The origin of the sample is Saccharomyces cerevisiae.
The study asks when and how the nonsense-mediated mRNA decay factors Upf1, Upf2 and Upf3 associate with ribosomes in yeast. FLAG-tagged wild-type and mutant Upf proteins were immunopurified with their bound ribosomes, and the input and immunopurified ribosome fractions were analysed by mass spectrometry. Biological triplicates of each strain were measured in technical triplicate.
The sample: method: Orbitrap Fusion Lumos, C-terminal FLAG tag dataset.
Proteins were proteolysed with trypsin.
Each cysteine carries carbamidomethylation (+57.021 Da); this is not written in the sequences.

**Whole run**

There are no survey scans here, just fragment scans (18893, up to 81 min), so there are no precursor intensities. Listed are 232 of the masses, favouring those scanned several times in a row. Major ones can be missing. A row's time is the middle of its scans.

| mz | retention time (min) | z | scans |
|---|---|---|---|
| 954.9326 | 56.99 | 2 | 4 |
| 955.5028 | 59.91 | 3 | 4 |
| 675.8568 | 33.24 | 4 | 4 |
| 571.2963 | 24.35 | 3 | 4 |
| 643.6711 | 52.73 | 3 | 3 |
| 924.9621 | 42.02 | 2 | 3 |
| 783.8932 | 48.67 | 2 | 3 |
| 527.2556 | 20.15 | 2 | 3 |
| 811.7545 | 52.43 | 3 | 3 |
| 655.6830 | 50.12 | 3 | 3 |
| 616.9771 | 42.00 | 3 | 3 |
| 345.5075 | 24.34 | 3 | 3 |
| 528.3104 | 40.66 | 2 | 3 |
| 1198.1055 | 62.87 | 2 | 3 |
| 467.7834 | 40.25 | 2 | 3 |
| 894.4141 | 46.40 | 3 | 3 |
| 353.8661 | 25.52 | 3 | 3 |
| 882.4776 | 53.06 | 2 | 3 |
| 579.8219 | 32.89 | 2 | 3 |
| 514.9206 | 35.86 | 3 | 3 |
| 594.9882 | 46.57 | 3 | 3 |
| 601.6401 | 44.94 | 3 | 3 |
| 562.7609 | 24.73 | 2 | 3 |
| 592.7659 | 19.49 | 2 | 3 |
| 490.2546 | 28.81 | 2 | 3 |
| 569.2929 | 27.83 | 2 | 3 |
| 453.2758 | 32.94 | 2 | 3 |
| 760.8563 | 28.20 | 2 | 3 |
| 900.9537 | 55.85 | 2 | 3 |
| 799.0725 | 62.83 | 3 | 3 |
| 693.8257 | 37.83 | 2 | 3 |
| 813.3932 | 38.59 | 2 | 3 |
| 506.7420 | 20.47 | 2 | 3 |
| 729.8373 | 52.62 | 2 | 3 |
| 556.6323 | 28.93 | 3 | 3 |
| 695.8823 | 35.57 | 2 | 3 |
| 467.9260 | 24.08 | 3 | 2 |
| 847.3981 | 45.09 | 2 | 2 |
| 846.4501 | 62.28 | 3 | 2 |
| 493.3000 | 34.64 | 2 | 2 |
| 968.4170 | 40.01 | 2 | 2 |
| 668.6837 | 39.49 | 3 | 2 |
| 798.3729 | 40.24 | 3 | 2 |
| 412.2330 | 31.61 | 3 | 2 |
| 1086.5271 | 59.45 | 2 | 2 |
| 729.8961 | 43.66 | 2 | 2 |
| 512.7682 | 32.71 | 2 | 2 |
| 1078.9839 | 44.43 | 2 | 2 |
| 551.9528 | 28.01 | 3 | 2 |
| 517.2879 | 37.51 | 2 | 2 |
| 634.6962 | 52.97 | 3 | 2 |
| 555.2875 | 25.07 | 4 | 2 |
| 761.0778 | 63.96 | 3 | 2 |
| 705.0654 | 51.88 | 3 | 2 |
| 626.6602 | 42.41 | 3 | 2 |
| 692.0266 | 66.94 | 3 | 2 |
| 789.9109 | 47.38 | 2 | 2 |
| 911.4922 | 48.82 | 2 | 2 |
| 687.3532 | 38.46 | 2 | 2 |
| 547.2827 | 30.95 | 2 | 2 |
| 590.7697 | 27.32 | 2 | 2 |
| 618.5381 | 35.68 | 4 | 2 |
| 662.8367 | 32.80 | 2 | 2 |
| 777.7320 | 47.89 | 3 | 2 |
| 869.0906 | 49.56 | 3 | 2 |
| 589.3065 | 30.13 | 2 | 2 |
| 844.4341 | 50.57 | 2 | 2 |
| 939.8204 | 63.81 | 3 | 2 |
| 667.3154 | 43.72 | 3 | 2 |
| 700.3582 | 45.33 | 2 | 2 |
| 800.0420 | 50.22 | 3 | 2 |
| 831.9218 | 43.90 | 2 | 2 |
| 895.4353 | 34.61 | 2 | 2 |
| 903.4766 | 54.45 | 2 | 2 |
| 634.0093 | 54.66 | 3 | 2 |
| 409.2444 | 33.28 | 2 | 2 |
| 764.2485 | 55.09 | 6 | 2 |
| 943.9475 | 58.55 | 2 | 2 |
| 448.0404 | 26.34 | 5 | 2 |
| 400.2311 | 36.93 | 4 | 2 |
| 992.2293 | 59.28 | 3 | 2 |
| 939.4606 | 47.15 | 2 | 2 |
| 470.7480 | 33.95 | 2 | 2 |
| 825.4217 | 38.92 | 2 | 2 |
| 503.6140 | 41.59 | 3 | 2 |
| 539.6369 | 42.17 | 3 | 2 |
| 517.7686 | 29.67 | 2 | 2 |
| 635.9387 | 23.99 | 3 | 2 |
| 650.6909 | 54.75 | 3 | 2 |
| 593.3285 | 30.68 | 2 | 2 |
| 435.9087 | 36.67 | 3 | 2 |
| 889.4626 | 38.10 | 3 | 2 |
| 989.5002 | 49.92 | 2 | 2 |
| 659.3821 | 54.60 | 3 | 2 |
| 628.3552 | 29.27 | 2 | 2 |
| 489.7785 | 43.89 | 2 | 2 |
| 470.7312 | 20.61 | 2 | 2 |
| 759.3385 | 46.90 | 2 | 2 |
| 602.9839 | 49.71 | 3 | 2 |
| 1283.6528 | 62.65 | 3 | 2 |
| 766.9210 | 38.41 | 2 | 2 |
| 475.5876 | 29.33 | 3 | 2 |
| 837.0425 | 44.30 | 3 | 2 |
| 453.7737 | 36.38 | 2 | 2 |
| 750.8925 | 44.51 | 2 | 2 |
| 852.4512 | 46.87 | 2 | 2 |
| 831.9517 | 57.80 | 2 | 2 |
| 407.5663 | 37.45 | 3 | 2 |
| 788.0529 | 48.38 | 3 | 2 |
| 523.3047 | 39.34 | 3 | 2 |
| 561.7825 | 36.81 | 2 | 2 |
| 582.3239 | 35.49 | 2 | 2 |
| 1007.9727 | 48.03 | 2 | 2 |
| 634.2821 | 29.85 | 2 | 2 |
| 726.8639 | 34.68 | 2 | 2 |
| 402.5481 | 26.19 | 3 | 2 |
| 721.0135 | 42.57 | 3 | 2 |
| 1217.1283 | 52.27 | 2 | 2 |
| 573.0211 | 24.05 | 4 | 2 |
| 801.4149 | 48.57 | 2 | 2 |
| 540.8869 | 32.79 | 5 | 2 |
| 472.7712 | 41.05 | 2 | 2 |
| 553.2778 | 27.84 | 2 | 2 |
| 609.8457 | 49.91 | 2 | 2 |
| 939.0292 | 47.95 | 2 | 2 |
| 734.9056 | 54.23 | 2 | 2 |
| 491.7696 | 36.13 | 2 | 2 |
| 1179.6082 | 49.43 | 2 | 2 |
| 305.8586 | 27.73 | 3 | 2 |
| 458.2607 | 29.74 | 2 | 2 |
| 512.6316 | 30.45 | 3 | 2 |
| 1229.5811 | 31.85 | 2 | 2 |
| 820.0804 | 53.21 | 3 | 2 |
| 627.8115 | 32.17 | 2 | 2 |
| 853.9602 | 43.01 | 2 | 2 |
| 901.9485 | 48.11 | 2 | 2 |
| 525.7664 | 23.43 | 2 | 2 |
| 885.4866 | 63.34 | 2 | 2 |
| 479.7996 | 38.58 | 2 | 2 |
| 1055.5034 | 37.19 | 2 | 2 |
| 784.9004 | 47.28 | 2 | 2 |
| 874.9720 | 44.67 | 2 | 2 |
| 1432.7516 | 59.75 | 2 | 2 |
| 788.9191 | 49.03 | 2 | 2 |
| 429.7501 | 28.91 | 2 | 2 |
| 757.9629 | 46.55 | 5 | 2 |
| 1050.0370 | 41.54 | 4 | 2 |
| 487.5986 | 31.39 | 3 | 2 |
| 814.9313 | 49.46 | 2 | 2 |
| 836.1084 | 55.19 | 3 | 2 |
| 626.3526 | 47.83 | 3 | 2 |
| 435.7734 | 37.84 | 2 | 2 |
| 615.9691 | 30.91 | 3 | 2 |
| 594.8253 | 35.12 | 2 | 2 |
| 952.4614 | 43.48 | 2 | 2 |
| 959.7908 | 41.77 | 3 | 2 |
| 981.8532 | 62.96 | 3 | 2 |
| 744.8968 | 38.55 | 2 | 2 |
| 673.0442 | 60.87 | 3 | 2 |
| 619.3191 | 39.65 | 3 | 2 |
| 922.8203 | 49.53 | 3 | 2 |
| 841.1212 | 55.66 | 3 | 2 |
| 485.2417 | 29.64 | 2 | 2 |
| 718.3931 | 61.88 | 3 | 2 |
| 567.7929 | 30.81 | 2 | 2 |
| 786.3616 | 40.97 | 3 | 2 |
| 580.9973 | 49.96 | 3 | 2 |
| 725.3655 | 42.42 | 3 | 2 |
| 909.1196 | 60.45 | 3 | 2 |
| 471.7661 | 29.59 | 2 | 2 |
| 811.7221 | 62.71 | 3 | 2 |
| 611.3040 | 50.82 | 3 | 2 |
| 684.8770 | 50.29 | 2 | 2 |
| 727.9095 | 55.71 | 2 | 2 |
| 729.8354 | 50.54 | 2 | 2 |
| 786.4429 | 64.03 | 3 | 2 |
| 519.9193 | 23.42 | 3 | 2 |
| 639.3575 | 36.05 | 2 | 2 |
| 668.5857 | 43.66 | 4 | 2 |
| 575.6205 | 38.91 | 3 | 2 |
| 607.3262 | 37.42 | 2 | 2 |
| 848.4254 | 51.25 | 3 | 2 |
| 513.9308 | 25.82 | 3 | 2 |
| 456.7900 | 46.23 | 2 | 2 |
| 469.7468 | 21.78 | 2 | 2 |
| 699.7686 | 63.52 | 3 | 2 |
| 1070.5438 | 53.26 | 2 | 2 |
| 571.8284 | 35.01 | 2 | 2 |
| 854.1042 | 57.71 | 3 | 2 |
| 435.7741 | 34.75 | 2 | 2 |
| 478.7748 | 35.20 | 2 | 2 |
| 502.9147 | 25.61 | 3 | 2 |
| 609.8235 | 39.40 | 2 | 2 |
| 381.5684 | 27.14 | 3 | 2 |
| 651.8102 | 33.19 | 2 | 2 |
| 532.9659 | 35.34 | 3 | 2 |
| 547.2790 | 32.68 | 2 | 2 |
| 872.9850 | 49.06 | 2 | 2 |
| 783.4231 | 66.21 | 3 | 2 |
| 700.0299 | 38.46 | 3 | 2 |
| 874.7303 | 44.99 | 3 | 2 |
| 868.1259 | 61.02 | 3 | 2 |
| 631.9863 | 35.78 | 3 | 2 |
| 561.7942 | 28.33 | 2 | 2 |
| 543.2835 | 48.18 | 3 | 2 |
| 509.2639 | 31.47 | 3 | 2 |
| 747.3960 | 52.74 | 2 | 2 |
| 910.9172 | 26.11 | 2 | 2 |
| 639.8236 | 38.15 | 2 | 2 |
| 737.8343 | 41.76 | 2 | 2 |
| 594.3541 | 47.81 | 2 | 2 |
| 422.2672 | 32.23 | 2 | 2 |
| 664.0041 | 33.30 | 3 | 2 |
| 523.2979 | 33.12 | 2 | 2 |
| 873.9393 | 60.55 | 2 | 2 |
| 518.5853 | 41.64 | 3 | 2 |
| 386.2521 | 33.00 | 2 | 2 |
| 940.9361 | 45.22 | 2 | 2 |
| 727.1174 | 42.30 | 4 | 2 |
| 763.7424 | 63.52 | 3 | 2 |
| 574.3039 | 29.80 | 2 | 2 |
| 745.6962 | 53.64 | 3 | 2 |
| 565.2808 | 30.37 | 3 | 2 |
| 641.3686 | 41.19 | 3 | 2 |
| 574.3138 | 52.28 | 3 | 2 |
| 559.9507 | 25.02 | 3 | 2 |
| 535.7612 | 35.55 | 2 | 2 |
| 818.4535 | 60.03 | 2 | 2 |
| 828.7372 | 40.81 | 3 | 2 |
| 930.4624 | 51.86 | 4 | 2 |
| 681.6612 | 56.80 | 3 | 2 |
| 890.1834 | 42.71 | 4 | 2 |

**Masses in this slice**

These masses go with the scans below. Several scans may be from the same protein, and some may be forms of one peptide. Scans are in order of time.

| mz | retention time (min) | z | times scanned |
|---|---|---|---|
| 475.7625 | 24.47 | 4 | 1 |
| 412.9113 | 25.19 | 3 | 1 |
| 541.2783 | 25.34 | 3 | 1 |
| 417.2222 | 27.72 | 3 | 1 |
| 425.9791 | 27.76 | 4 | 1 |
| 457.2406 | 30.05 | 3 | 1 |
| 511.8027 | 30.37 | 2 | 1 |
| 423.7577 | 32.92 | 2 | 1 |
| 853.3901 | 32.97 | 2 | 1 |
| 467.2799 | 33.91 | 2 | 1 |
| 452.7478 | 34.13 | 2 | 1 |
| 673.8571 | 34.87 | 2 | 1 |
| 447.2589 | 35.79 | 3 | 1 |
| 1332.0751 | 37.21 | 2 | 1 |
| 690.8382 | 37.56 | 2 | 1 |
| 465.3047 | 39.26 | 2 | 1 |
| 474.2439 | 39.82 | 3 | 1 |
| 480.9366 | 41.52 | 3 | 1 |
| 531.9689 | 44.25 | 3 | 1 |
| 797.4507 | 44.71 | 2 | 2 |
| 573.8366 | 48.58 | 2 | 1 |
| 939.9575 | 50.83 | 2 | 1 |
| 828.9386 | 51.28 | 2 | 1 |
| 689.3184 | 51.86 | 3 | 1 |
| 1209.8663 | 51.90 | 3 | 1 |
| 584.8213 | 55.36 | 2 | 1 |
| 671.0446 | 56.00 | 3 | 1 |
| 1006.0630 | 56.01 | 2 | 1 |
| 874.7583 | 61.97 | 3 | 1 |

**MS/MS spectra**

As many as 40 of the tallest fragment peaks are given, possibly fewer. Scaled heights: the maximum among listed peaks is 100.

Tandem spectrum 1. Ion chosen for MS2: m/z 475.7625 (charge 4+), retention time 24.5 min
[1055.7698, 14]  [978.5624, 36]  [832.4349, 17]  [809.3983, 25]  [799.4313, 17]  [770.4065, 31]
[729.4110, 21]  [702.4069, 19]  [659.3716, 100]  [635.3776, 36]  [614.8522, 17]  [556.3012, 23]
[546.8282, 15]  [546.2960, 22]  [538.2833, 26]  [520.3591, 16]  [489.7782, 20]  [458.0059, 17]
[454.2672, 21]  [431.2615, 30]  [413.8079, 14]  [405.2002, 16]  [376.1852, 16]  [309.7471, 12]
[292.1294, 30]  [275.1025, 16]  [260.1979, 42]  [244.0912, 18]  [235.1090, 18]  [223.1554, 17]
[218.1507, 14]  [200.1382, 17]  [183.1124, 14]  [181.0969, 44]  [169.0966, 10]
Peptide candidates: {"AKNETQHIASGKDFILK": 0.99}
Source protein: Ribosome biogenesis protein RLP7 (RLP7, P40693)
Peak annotations: b2-17 183.11 | b2 200.14 | y2 260.20 | int(DFI) 376.19 | b7^2+ 405.20 | y8^2+ 454.27 | y16^4+ 458.01 | y11^2+ 614.85 | y5 635.38 | y13^2+ 729.41 | b7 809.40 | y9 978.56

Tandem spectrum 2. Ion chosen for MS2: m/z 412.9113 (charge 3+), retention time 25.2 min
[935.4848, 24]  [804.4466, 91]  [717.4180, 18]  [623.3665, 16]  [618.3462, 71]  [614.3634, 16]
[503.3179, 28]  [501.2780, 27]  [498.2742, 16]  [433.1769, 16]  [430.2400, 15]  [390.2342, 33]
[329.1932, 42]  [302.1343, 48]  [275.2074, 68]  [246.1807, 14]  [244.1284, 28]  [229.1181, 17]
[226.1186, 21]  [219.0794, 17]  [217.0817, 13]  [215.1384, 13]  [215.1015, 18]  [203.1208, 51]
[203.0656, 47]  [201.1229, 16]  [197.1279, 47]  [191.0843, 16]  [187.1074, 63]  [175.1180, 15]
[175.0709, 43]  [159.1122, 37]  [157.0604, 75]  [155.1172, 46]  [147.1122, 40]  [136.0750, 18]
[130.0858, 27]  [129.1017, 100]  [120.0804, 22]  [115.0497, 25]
Peptide candidates: {"KPHFIIATPGR": 0.90}
Source protein: ATP-dependent RNA helicase DBP8 (DBP8, P38719)
Peak annotations: immonium F 120.08 | y1 175.12 | y3 329.19 | y4 430.24 | y5 501.28 | y6 614.36 | b5 623.37

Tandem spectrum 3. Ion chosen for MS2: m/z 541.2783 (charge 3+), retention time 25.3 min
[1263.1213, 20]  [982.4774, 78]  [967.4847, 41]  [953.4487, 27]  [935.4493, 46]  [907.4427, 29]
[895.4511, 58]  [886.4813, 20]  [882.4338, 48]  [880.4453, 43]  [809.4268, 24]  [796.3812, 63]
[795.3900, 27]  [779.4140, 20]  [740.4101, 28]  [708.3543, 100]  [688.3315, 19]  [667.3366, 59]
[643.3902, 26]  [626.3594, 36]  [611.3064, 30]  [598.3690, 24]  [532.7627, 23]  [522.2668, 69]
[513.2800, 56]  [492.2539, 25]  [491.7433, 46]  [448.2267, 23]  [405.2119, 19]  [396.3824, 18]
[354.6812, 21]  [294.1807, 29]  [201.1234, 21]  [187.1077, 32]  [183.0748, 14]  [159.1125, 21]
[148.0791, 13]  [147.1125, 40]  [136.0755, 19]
Peptide candidates: {"LRENLNSSPTSEFK": 0.99}
Source protein: DNA polymerase alpha catalytic subunit A (POL1, P13382)
Peak annotations: y1 147.11 | y2 294.18 | y6^2+ 354.68 | y3-18 405.21 | y4-18 492.25 | b4 513.28 | a5 598.37 | y5 611.31 | b5 626.36 | y6 708.35 | b6 740.41 | y7 795.39 | b7-18 809.43 | y8 882.43

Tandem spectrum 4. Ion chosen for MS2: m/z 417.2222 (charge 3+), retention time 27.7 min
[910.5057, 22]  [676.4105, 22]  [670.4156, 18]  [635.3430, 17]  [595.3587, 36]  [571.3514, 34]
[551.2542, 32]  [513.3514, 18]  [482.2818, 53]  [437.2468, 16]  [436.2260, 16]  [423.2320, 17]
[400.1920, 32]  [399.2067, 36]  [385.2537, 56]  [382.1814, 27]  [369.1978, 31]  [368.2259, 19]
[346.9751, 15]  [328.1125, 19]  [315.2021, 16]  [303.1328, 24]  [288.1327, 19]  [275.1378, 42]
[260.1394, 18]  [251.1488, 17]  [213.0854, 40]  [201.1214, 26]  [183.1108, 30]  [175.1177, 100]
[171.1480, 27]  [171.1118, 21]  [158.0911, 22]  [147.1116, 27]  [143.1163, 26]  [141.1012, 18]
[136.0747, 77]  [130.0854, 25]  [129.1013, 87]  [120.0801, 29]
Peptide candidates: {"VEDPDVIIGHR": 0.90}
Source protein: DNA polymerase alpha catalytic subunit A (POL1, P13382)
Peak annotations: y1-17 158.09 | y1 175.12 | a2 201.12 | int(DPD) 328.11 | y3 369.20 | y4 482.28 | y5 595.36

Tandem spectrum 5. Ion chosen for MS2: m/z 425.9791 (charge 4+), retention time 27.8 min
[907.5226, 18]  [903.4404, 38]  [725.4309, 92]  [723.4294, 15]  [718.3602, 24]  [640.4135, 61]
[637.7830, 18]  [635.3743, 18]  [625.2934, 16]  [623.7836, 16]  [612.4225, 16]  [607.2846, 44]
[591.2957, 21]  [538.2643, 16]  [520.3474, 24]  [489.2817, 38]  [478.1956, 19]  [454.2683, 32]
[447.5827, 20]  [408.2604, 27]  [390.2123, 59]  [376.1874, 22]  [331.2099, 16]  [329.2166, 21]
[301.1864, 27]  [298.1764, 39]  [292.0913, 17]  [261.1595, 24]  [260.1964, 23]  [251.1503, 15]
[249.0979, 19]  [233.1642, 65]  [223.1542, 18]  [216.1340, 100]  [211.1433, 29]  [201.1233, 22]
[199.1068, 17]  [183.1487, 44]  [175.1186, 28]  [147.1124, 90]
Compared with scan 1, this peptide measures about 199.13 Da lighter. Recurring here: that scan's y2, y5 and y8^2+.
Peptide candidates: {"NETQHIASGKDFILK": 0.90}
Source protein: Ribosome biogenesis protein RLP7 (RLP7, P40693)
Peak annotations: y1 147.11 | y2 260.20 | y8^2+ 454.27 | y4 520.35 | y5 635.37 | y8 907.52
Further peaks fit a co-eluting peptide: SIHEASYVGWK [z=3] - b2 201.12 | y3 390.21 | y4 489.28 | b5 538.26 | b6 625.29

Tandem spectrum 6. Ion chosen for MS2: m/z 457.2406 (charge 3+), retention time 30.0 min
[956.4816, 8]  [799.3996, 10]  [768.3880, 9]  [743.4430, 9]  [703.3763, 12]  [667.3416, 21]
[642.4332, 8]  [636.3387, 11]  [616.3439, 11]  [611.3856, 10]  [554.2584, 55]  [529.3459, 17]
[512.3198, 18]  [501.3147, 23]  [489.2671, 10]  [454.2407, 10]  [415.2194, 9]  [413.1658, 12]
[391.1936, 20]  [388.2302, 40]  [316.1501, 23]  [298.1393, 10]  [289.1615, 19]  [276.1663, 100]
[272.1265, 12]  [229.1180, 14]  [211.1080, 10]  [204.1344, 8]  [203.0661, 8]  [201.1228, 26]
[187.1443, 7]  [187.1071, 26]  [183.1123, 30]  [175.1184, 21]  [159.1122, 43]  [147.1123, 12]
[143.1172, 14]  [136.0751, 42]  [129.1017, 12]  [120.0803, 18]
Peptide candidates: {"KGGQTVYFGDIGK": 0.99}
Source protein: Protein SNQ2 (SNQ2, P32568)
Peak annotations: immonium F 120.08 | y1-18 129.10 | immonium Y 136.08 | y1 147.11 | y3^2+ 159.11 | y2-17 187.11 | y2 204.13 | y7-18^2+ 391.19 | y4-17 415.22 | b5-18 454.24 | y5 489.27 | y6 636.34 | y7 799.40

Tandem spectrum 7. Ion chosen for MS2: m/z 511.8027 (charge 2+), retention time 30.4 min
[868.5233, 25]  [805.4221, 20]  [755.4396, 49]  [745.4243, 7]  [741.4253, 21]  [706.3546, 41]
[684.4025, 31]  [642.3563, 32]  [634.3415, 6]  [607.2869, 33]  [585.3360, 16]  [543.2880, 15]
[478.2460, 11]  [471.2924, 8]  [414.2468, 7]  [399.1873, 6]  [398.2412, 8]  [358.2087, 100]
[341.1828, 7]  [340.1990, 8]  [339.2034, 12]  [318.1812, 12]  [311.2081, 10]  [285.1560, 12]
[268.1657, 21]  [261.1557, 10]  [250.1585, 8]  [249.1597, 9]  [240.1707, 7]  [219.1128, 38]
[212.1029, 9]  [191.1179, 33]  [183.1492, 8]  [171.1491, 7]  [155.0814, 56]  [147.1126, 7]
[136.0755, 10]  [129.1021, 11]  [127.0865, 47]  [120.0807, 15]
Peptide candidates: {"GPLAVNIPNK": 0.99}
Source protein: Ribosome biogenesis protein RLP7 (RLP7, P40693)
Peak annotations: a2 127.09 | y1-18 129.10 | y1 147.11 | b2 155.08 | int(PN) 212.10 | a3 240.17 | y2 261.16 | b3 268.17 | int(AVN) 285.16 | a4 311.21 | b4 339.20 | y3-18 340.20 | y3-17 341.18 | y3 358.21 | int(LAVN) 398.24 | y4 471.29 | y5 585.34 | y6 684.40 | b8-17 745.42 | y7 755.44 | y8 868.52

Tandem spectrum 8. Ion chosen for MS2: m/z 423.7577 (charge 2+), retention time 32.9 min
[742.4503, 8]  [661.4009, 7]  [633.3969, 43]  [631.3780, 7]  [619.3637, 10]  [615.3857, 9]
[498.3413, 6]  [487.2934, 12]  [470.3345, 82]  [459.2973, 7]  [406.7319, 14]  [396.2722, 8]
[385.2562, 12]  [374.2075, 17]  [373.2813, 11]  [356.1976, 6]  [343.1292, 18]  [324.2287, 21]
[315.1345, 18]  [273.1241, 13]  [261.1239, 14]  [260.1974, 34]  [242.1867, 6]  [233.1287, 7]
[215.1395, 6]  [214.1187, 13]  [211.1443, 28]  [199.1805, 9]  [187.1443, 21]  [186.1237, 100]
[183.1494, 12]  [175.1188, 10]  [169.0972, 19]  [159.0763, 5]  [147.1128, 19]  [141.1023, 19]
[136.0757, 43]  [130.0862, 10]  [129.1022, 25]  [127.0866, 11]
Peptide candidates: {"NVYPLLK": 0.99}
Source protein: Ribosome biogenesis protein RLP7 (RLP7, P40693)
Peak annotations: y1-18 129.10 | y1-17 130.09 | immonium Y 136.08 | y1 147.11 | int(PL-28) 183.15 | a2 186.12 | int(PL) 211.14 | b2 214.12 | int(YP-28) 233.13 | y2-18 242.19 | y2 260.20 | int(YP) 261.12 | int(PLL) 324.23 | y3 373.28 | int(YPL) 374.21 | y4 470.33 | int(YPLL) 487.29 | y5 633.40

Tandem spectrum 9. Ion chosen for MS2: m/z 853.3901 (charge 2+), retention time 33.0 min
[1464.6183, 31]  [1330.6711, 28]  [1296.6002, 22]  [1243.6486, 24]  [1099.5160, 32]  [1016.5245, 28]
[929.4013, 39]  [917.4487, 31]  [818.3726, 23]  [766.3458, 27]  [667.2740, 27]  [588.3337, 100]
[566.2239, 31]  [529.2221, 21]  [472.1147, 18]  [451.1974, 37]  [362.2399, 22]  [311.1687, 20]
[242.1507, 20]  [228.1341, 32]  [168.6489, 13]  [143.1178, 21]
Peptide candidates: {"IQSYDGLYVTDGCSK": 0.99}
Source protein: Ubiquinone biosynthesis monooxygenase COQ6, mitochondrial (COQ6, P53318)
Peak annotations: b2 242.15 | b3-18 311.17 | y4 451.20 | y5 566.22 | y6 667.27 | y7 766.35 | y8 929.40 | y10 1099.52 | y13 1464.62

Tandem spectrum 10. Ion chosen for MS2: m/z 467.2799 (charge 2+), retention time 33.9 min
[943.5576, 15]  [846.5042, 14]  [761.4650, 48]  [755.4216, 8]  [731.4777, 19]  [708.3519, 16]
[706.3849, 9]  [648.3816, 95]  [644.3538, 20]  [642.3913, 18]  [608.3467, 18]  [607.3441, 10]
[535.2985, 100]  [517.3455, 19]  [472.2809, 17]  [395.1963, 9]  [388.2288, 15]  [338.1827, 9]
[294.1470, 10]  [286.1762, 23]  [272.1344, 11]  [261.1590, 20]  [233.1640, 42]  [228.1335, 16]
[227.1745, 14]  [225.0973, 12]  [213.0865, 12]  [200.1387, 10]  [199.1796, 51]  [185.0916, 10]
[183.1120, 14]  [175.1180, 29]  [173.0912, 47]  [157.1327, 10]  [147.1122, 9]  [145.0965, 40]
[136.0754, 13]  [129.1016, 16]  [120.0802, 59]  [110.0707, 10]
Peptide candidates: {"TAIIFVNR": 0.99}
Source protein: ATP-dependent RNA helicase DBP8 (DBP8, P38719)
Peak annotations: immonium F 120.08 | a2 145.10 | b2 173.09 | y1 175.12 | int(II-28) 199.18 | int(II) 227.17 | int(IF-28) 233.16 | int(IF) 261.16 | y2-17 272.13 | b3 286.18 | y3 388.23 | y4 535.30 | y5 648.38 | y6 761.47

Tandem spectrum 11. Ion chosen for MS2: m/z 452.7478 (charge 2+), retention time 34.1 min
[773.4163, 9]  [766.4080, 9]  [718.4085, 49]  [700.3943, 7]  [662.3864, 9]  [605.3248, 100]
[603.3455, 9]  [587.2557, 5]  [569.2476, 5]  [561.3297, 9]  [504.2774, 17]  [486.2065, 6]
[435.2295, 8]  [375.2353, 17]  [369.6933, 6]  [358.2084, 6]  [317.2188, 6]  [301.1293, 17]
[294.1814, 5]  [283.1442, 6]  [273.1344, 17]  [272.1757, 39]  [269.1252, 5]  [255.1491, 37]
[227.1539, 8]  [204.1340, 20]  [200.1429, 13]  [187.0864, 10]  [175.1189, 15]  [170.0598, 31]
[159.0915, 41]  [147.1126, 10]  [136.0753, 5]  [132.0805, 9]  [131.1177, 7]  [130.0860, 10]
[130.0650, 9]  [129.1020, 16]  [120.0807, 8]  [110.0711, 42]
Peptide candidates: {"WLTESLR": 0.99}
Source protein: ATP-dependent RNA helicase DBP8 (DBP8, P38719)
Peak annotations: immonium W 159.09 | y1 175.12 | a2 272.18 | y3-17 358.21 | y3 375.24 | y4 504.28 | y5 605.32 | y6-18 700.39 | y6 718.41

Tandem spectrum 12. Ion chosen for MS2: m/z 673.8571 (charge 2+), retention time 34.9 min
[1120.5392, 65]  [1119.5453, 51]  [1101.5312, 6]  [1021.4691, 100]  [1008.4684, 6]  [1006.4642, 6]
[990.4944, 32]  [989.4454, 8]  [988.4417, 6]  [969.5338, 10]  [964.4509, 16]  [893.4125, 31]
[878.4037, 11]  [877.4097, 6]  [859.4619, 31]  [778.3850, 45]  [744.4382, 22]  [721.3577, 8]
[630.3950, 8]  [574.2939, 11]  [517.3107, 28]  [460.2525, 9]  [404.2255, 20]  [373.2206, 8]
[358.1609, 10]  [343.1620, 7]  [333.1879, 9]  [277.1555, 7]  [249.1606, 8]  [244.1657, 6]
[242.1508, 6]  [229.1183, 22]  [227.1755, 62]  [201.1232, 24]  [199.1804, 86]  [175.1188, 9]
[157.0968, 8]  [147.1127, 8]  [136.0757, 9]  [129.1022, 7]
Peptide candidates: {"LLVGADGFNSPTR": 0.99}
Source protein: Ubiquinone biosynthesis monooxygenase COQ6, mitochondrial (COQ6, P53318)
Peak annotations: int(VG-28) 129.10 | int(VG) 157.10 | y1 175.12 | a2 199.18 | b2 227.18 | int(VGAD) 343.16 | y3 373.22 | y4 460.25 | y5 574.29 | y6 721.36 | y7 778.39 | y8 893.41 | y9 964.45 | y10 1021.47 | y11 1120.54

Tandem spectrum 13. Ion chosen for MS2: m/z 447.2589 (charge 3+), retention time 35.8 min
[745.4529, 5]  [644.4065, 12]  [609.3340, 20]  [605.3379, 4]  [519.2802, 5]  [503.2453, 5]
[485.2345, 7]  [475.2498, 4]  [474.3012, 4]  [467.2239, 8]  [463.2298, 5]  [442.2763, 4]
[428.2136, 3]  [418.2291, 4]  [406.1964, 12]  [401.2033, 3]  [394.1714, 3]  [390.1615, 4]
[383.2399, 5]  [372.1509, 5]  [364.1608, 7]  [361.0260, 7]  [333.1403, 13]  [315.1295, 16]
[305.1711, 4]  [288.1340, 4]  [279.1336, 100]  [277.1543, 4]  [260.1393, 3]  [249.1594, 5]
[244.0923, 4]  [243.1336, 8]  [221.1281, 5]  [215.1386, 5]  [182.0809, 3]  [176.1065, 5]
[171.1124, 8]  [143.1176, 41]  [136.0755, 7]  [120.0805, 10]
Peptide candidates: {"IEYILVPEHVK": 0.99}
Source protein: ATP-dependent RNA helicase DBP8 (DBP8, P38719)
Peak annotations: immonium Y 136.08 | a2 215.14 | b2 243.13 | y5^2+ 305.17 | y3 383.24 | b3 406.20 | b4 519.28 | y5 609.33

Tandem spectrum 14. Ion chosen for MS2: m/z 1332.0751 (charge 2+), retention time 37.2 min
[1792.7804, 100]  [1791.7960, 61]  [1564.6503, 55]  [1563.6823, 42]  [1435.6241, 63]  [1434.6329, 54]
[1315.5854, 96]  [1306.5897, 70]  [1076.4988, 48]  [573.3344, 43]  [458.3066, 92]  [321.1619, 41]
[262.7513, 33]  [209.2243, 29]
Peptide candidates: {"ANGAEENSVDLEETEEEEDDGLIR": 0.60, "anything else": 0.40}
Source protein: Ribosome biogenesis protein RLP7 (RLP7, P40693), if the peptide is right
Peak annotations: y4 458.31 | y5 573.33 | y12 1434.63 | y12 13C 1435.62 | y13 1563.68 | y15 1791.80

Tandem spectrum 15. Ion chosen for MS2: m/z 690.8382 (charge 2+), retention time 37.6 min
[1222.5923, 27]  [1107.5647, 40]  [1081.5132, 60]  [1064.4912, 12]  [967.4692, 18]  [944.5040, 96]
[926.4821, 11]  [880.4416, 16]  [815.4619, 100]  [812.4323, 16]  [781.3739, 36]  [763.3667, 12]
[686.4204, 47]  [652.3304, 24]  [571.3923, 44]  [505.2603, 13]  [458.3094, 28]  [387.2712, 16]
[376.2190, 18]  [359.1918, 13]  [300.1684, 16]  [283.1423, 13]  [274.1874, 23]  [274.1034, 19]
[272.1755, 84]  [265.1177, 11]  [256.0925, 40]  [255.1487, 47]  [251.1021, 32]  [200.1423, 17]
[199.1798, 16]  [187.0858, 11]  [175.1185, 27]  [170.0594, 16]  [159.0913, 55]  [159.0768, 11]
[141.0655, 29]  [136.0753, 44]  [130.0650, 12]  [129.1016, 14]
Peptide candidates: {"WLNSVEFEQTK": 0.90}
Source protein: Protein SNQ2 (SNQ2, P32568)
Peak annotations: y1-18 129.10 | immonium W 159.09 | a2 272.18 | b2 300.17 | y3-17 359.19 | y3 376.22 | y4 505.26 | y5 652.33 | y6-18 763.37 | y6 781.37 | y7 880.44 | y8 967.47 | y9-17 1064.49 | y9 1081.51
Further peaks fit a co-eluting peptide: GTDYEEDLAIVR [z=2] - b2 159.08 | y1 175.12 | b3 274.10 | y2 274.19 | y3 387.27 | y4 458.31 | y5 571.39 | y6 686.42 | y7 815.46 | y8 944.50 | y9 1107.56 | y10 1222.59

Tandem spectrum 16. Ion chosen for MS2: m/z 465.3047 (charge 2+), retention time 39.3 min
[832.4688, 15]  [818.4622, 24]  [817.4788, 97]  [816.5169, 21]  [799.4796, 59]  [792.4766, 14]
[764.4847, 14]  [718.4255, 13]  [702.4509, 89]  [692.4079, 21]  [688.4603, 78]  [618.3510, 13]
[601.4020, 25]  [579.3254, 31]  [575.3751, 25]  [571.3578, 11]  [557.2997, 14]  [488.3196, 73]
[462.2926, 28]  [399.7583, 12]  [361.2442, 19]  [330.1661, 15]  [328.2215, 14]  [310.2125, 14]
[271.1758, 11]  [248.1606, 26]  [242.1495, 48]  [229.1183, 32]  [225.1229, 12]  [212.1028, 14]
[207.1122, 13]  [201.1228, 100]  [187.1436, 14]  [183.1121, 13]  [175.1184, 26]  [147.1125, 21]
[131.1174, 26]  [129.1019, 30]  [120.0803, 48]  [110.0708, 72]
Peptide candidates: {"IQLLTLTK": 0.99}
Source protein: DNA polymerase alpha catalytic subunit A (POL1, P13382)
Peak annotations: y1-18 129.10 | y1 147.11 | b2-17 225.12 | b2 242.15 | y2 248.16 | int(LLT-18) 310.21 | int(LLT) 328.22 | y3 361.24 | y7-18^2+ 399.76 | y4 462.29 | y5 575.38 | y6 688.46 | y7 816.52
Further peaks fit a co-eluting peptide: IDTISLLR [z=2] - y1 175.12 | b2 229.12 | b3 330.17 | y4 488.32 | y5 601.40 | y6 702.45 | y7 817.48

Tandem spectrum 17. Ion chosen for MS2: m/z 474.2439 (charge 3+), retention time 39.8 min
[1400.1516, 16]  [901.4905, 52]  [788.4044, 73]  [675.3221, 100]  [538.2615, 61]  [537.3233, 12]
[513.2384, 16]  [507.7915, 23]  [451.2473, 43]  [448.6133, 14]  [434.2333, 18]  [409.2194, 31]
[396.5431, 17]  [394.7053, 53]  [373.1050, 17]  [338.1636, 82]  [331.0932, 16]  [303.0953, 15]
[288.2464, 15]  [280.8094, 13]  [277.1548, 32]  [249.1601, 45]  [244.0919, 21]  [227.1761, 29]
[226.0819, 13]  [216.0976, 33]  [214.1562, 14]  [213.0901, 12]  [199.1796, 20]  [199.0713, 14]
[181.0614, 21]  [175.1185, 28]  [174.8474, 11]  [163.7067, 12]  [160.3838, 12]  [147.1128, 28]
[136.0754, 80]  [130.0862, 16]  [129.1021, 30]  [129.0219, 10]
Peptide candidates: {"NEYILLHEFSR": 0.99}
Source protein: DNA polymerase alpha catalytic subunit A (POL1, P13382)
Peak annotations: immonium Y 136.08 | y1 175.12 | int(IL-28) 199.18 | a2 216.10 | b2-18 226.08 | int(IL) 227.18 | b2 244.09 | int(YI-28) 249.16 | int(YI) 277.15 | y5^2+ 338.16 | y6^2+ 394.71 | y3 409.22 | y7^2+ 451.25 | y8^2+ 507.79 | y4 538.26 | y5 675.32 | y6 788.40 | y7 901.49

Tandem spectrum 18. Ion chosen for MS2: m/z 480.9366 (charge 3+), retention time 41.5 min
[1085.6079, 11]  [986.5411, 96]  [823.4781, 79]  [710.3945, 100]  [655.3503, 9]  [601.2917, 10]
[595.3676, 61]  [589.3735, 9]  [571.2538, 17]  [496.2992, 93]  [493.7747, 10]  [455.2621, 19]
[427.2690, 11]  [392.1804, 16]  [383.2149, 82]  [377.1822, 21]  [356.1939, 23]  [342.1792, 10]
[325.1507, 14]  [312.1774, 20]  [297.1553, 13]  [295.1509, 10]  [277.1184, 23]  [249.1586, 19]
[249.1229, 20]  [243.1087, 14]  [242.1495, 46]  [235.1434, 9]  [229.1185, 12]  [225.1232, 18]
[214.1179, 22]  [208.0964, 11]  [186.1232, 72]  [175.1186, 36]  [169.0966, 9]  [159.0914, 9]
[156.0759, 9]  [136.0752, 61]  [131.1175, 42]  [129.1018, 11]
Peptide candidates: {"LQNVYLDVLAHR": 0.99}
Source protein: DNA polymerase alpha catalytic subunit A (POL1, P13382)
Peak annotations: immonium Y 136.08 | y1 175.12 | int(NV-28) 186.12 | int(NV) 214.12 | b2-17 225.12 | int(LD) 229.12 | b2 242.15 | int(QN) 243.11 | y2-17 295.15 | y2 312.18 | int(QNV) 342.18 | b3 356.19 | int(NVY) 377.18 | y3 383.21 | int(YLD) 392.18 | a4 427.27 | b4 455.26 | y8^2+ 493.77 | y4 496.30 | y5 595.37 | b5-17 601.29 | y11-18^2+ 655.35 | y6 710.39 | y7 823.48 | y8 986.54 | y9 1085.61

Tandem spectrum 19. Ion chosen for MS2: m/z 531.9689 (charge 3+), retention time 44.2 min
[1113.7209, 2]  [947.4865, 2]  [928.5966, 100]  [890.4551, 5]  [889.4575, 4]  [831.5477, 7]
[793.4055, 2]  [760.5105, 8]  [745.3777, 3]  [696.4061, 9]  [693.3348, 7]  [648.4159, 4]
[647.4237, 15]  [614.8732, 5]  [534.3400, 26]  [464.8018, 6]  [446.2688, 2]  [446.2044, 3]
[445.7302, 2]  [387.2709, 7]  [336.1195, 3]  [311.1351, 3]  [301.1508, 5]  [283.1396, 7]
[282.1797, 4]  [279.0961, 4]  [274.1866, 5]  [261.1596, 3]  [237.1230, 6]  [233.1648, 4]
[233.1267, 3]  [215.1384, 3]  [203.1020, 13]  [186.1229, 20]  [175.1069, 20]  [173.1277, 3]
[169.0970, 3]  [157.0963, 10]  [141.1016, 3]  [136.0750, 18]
Peptide candidates: {"TTYDGKPALLFIVR": 0.99}
Source protein: Ribosome biogenesis protein RLP7 (RLP7, P40693)
Peak annotations: immonium Y 136.08 | int(PA-28) 141.10 | int(PA) 169.10 | a2 175.11 | int(GK) 186.12 | b2 203.10 | int(LF-28) 233.16 | int(LF) 261.16 | y2 274.19 | int(YD) 279.10 | int(PAL) 282.18 | int(DGK) 301.15 | int(YDG) 336.12 | y3 387.27 | y8^2+ 464.80 | y4 534.34 | y11^2+ 614.87 | y5 647.42 | y12^2+ 696.41 | y6 760.51 | y7 831.55 | y8 928.60 | b9 947.49 | y10 1113.72

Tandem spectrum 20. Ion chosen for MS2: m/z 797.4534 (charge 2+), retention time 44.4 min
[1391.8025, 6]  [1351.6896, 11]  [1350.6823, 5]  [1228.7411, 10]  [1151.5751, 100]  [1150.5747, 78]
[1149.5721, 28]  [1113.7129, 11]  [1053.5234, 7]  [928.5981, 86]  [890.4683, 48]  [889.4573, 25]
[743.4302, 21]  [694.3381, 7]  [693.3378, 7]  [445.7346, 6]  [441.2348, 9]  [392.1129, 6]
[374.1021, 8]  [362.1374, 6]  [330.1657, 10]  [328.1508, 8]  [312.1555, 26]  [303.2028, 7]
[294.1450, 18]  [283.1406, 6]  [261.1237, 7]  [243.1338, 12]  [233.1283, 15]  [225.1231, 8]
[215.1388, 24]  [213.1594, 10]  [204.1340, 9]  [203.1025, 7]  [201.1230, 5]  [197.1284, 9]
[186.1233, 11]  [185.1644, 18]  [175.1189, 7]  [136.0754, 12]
The same neutral mass as scan 19, in a different charge state and at about the same time. Shared peaks include that scan's b2, y8 and y10.
Peptide candidates: {"TTYDGKPALLFIVR": 0.90}
Source protein: Ribosome biogenesis protein RLP7 (RLP7, P40693)
Peak annotations: immonium Y 136.08 | y1 175.12 | b2 203.10 | y8 928.60 | y10 1113.71 | y11 1228.74 | y12 1391.80

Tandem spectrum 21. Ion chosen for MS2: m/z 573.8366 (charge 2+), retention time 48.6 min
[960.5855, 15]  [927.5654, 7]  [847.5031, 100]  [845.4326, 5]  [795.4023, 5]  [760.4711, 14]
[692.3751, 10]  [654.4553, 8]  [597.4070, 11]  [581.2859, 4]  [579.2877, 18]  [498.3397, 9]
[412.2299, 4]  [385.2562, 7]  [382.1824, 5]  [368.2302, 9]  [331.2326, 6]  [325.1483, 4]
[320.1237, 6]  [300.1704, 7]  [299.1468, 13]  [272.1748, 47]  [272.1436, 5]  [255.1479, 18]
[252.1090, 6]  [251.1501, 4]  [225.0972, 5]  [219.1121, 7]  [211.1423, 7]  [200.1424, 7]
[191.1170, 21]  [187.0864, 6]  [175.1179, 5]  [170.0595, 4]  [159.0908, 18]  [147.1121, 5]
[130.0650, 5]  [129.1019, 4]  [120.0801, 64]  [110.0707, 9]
Peptide candidates: {"WISYVLPIR": 0.98}
Source protein: Protein SNQ2 (SNQ2, P32568)
Peak annotations: immonium W 159.09 | y1 175.12 | int(LP) 211.14 | a2 272.17 | b2 300.17 | y3-17 368.23 | y3 385.26 | y4 498.34 | y5 597.41 | y6 760.47 | y7 847.50 | y8 960.59

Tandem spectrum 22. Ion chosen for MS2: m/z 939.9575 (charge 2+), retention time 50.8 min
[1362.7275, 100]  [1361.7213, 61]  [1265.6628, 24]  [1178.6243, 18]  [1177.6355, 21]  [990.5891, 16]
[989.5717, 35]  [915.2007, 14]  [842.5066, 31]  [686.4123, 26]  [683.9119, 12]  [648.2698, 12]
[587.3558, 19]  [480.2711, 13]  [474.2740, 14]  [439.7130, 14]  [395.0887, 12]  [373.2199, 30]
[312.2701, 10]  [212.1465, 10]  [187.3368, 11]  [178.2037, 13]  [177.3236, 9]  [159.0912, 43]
Peptide candidates: {"WSEDPSGMFGVVLTPTR": 0.99}
Source protein: ATP-dependent RNA helicase DBP8 (DBP8, P38719)
Peak annotations: immonium W 159.09 | y3 373.22 | y4 474.27 | y5 587.36 | y6 686.41 | y8 842.51 | y9 989.57 | y11 1177.64 | y13 1361.72 | y13 13C 1362.73

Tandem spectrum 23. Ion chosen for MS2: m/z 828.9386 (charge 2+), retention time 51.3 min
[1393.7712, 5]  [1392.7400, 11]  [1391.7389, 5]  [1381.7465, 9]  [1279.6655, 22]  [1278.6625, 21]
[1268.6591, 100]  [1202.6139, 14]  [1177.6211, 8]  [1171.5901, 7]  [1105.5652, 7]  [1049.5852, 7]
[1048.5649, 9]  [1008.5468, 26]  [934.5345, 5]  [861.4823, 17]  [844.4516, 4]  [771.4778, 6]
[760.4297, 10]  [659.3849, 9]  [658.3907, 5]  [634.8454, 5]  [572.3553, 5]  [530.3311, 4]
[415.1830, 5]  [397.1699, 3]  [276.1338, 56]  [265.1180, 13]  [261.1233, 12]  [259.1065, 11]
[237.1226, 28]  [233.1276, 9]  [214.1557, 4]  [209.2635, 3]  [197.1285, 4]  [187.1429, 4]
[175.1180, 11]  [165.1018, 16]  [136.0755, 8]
Peptide candidates: {"FQIPYFTTSGIQVR": 0.99}
Source protein: AP-1 complex subunit mu-1-I (APM1, Q00776)
Peak annotations: immonium Y 136.08 | y1 175.12 | int(PY-28) 233.13 | b2-17 259.11 | int(PY) 261.12 | b2 276.13 | y5 572.36 | y11^2+ 634.85 | y6 659.38 | y7 760.43 | y8-17 844.45 | y8 861.48 | y9 1008.55 | y10 1171.59 | y11 1268.66 | y12 1381.75

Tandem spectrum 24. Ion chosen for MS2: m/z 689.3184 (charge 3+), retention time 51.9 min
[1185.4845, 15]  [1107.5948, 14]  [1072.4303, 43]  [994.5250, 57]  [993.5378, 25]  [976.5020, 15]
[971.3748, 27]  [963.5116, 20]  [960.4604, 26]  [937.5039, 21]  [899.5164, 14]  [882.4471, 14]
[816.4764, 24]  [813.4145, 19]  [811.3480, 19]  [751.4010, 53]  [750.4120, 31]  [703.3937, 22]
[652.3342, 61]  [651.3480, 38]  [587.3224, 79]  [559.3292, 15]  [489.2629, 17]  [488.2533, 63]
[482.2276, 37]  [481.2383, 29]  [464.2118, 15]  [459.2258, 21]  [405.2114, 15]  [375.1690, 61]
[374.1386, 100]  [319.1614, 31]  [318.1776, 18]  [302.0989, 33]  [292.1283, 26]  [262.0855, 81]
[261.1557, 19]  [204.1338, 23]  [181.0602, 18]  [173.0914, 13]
Peptide candidates: {"EAYLYQLLTCEEYENK": 0.90}
Source protein: ATP-dependent RNA helicase DBP8 (DBP8, P38719)
Peak annotations: a2 173.09 | y2 261.16 | b4-18 459.23 | y6 811.35 | y7 971.37 | b8 994.53 | y8 1072.43

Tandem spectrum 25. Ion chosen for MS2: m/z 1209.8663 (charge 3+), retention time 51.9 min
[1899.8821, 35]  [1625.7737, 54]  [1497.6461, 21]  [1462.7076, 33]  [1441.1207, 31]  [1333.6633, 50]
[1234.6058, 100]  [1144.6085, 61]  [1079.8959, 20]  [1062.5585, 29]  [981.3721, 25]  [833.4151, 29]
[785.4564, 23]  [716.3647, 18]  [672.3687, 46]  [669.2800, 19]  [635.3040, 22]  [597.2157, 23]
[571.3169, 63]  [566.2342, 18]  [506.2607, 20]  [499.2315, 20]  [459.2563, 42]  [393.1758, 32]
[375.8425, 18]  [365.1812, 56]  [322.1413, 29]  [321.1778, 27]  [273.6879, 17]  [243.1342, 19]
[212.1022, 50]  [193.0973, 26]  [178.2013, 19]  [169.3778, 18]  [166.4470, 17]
Peptide candidates: {"ATGYIENPDATSDCAYCIYEVGDNYLTHISSK": 0.90}
Source protein: Protein SNQ2 (SNQ2, P32568)
Peak annotations: b3-18 212.10 | int(IE) 243.13 | y3 321.18 | int(TGY) 322.14 | a4 365.18 | b4 393.18 | b5 506.26 | y5 571.32 | b6 635.30 | y6 672.37 | y7 785.46 | y9 1062.56 | y11 1234.61 | y12 1333.66 | y13 1462.71 | y14 1625.77

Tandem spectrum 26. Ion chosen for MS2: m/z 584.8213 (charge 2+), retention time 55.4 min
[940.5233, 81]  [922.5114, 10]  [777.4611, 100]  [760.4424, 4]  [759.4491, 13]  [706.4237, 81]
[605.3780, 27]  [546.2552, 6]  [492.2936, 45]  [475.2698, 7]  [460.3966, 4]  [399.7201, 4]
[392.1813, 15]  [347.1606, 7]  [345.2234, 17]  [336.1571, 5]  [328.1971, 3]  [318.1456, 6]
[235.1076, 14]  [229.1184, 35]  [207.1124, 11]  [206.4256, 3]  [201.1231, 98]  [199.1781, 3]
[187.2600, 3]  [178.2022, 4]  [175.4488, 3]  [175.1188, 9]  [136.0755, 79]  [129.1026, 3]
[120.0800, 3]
Peptide candidates: {"DLYATIFGLR": 0.99}
Source protein: Protein SNQ2 (SNQ2, P32568)
Peak annotations: immonium F 120.08 | immonium Y 136.08 | y1 175.12 | a2 201.12 | int(YA-28) 207.11 | b2 229.12 | int(YA) 235.11 | int(YAT-18) 318.15 | y3-17 328.20 | int(YAT) 336.16 | y3 345.22 | b3 392.18 | y4-17 475.27 | y4 492.29 | b5-18 546.26 | y5 605.38 | y6 706.42 | y7-18 759.45 | y7 777.46 | y8-18 922.51 | y8 940.52

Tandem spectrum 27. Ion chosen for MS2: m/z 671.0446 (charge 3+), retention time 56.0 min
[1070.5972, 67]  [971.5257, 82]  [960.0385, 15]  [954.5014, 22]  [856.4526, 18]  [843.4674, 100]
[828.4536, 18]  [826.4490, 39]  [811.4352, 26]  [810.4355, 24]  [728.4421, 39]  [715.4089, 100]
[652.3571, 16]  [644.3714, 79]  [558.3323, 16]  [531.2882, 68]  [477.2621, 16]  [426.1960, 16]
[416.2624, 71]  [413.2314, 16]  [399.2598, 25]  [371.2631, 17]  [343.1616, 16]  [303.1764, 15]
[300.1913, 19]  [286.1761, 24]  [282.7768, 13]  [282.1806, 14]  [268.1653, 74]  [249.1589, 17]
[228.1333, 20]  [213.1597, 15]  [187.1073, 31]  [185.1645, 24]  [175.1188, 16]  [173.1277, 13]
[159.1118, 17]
Peptide candidates: {"VSVIVGGESIVQQALDLQR": 0.99}
Source protein: ATP-dependent RNA helicase DBP8 (DBP8, P38719)
Peak annotations: a2 159.11 | y1 175.12 | int(VI-28) 185.16 | b2 187.11 | int(VI) 213.16 | int(VQ) 228.13 | b3-18 268.17 | int(SVI-18) 282.18 | b3 286.18 | int(SVI) 300.19 | y2 303.18 | int(VGGE) 343.16 | a4 371.26 | b4 399.26 | y7-18^2+ 413.23 | y3 416.26 | y8-18^2+ 477.26 | y4 531.29 | y5 644.37 | y6 715.41 | b9-18 810.44 | y7-17 826.45 | y7 843.47 | y8-17 954.50 | y8 971.53 | y9 1070.60

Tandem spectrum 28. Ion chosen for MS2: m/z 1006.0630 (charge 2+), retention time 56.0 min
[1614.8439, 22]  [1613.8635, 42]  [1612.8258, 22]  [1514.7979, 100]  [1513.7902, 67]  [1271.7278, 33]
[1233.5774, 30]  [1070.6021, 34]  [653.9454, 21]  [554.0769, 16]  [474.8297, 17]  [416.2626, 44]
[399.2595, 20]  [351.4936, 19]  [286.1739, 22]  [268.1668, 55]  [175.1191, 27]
The same neutral mass as scan 27, in a different charge state and at about the same time. Shared peaks include that scan's b3, b4, y1, y3 and y9.
Peptide candidates: {"VSVIVGGESIVQQALDLQR": 0.90}
Source protein: ATP-dependent RNA helicase DBP8 (DBP8, P38719)
Peak annotations: y1 175.12 | b3-18 268.17 | b3 286.17 | b4 399.26 | y3 416.26 | y9 1070.60 | y14 1513.79 | y14 13C 1514.80

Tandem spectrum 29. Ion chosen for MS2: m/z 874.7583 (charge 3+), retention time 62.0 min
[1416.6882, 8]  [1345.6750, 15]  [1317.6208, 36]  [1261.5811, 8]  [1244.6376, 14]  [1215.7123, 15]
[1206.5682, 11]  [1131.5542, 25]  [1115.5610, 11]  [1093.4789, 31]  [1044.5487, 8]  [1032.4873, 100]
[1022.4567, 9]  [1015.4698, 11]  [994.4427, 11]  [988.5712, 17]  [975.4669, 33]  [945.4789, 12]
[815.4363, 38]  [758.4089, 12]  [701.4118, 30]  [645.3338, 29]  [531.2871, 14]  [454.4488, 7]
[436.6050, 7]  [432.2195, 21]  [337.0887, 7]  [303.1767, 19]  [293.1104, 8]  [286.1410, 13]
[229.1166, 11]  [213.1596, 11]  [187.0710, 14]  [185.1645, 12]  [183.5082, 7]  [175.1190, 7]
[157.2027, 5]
Peptide candidates: {"VLGMEEYAEALVGEVGCGLNVEQR": 0.99}
Source protein: Protein SNQ2 (SNQ2, P32568)
Peak annotations: y1 175.12 | a2 185.16 | int(GE) 187.07 | b2 213.16 | int(EV) 229.12 | int(VGE) 286.14 | int(EY) 293.11 | y2 303.18 | y3 432.22 | y4 531.29 | y5 645.33 | y6 758.41 | y7 815.44 | y8 975.47 | y9-17 1015.47 | b9 1022.46 | y9 1032.49 | b10 1093.48 | y10 1131.55 | b11 1206.57 | y12 1317.62 | y13 1416.69

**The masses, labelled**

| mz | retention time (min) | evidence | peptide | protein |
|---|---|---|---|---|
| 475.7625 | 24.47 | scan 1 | AKNETQHIASGKDFILK | RLP7 |
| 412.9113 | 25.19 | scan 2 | KPHFIIATPGR | DBP8 |
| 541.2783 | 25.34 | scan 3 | LRENLNSSPTSEFK | POL1 |
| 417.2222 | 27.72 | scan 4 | VEDPDVIIGHR | POL1 |
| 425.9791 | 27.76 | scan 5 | NETQHIASGKDFILK | RLP7 |
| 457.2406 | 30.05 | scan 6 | KGGQTVYFGDIGK | SNQ2 |
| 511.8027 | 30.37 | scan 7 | GPLAVNIPNK | RLP7 |
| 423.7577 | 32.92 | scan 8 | NVYPLLK | RLP7 |
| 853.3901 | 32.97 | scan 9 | IQSYDGLYVTDGCSK | COQ6 |
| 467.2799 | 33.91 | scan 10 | TAIIFVNR | DBP8 |
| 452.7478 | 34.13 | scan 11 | WLTESLR | DBP8 |
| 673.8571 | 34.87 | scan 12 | LLVGADGFNSPTR | COQ6 |
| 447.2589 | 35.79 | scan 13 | IEYILVPEHVK | DBP8 |
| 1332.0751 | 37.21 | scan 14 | ANGAEENSVDLEETEEEEDDGLIR (uncertain) | RLP7, if the peptide is right |
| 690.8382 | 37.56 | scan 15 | WLNSVEFEQTK | SNQ2 |
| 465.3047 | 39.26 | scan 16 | IQLLTLTK | POL1 |
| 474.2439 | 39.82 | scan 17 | NEYILLHEFSR | POL1 |
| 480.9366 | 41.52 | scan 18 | LQNVYLDVLAHR | POL1 |
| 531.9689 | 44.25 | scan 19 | TTYDGKPALLFIVR | RLP7 |
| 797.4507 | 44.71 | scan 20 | TTYDGKPALLFIVR | RLP7 |
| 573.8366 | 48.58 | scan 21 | WISYVLPIR | SNQ2 |
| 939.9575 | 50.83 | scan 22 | WSEDPSGMFGVVLTPTR | DBP8 |
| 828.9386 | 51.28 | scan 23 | FQIPYFTTSGIQVR | APM1 |
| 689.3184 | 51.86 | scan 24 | EAYLYQLLTCEEYENK | DBP8 |
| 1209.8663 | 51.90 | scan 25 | ATGYIENPDATSDCAYCIYEVGDNYLTHISSK | SNQ2 |
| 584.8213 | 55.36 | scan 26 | DLYATIFGLR | SNQ2 |
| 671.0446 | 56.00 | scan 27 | VSVIVGGESIVQQALDLQR | DBP8 |
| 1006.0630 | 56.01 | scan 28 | VSVIVGGESIVQQALDLQR | DBP8 |
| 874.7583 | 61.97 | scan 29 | VLGMEEYAEALVGEVGCGLNVEQR | SNQ2 |

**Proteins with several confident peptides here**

- Scans 1, 5, 7, 8, 19 and 20: 5 peptides of Ribosome biogenesis protein RLP7 (RLP7, P40693). These scans cover residues 86-102, 133-146, 149-158 and 182-188 of its 322 residues. Scan 14 may belong here too.
- Scans 2, 10, 11, 13, 22, 24, 27 and 28: 7 peptides of ATP-dependent RNA helicase DBP8 (DBP8, P38719). These scans cover residues 12-18, 64-80, 101-130 and 229-263 of its 431 residues.
- Scans 3, 4, 16, 17 and 18: 5 peptides of DNA polymerase alpha catalytic subunit A (POL1, P13382). These scans cover residues 163-176, 629-651, 768-775 and 797-807 of its 1468 residues.
- Scans 6, 15, 21, 25, 26 and 29: 6 peptides of Protein SNQ2 (SNQ2, P32568). These scans cover residues 285-294, 691-699, 975-998, 1069-1081, 1128-1138 and 1416-1447 of its 1501 residues.
- Scans 9 and 12: 2 peptides of Ubiquinone biosynthesis monooxygenase COQ6, mitochondrial (COQ6, P53318). These scans cover residues 108-122 and 196-208 of its 479 residues.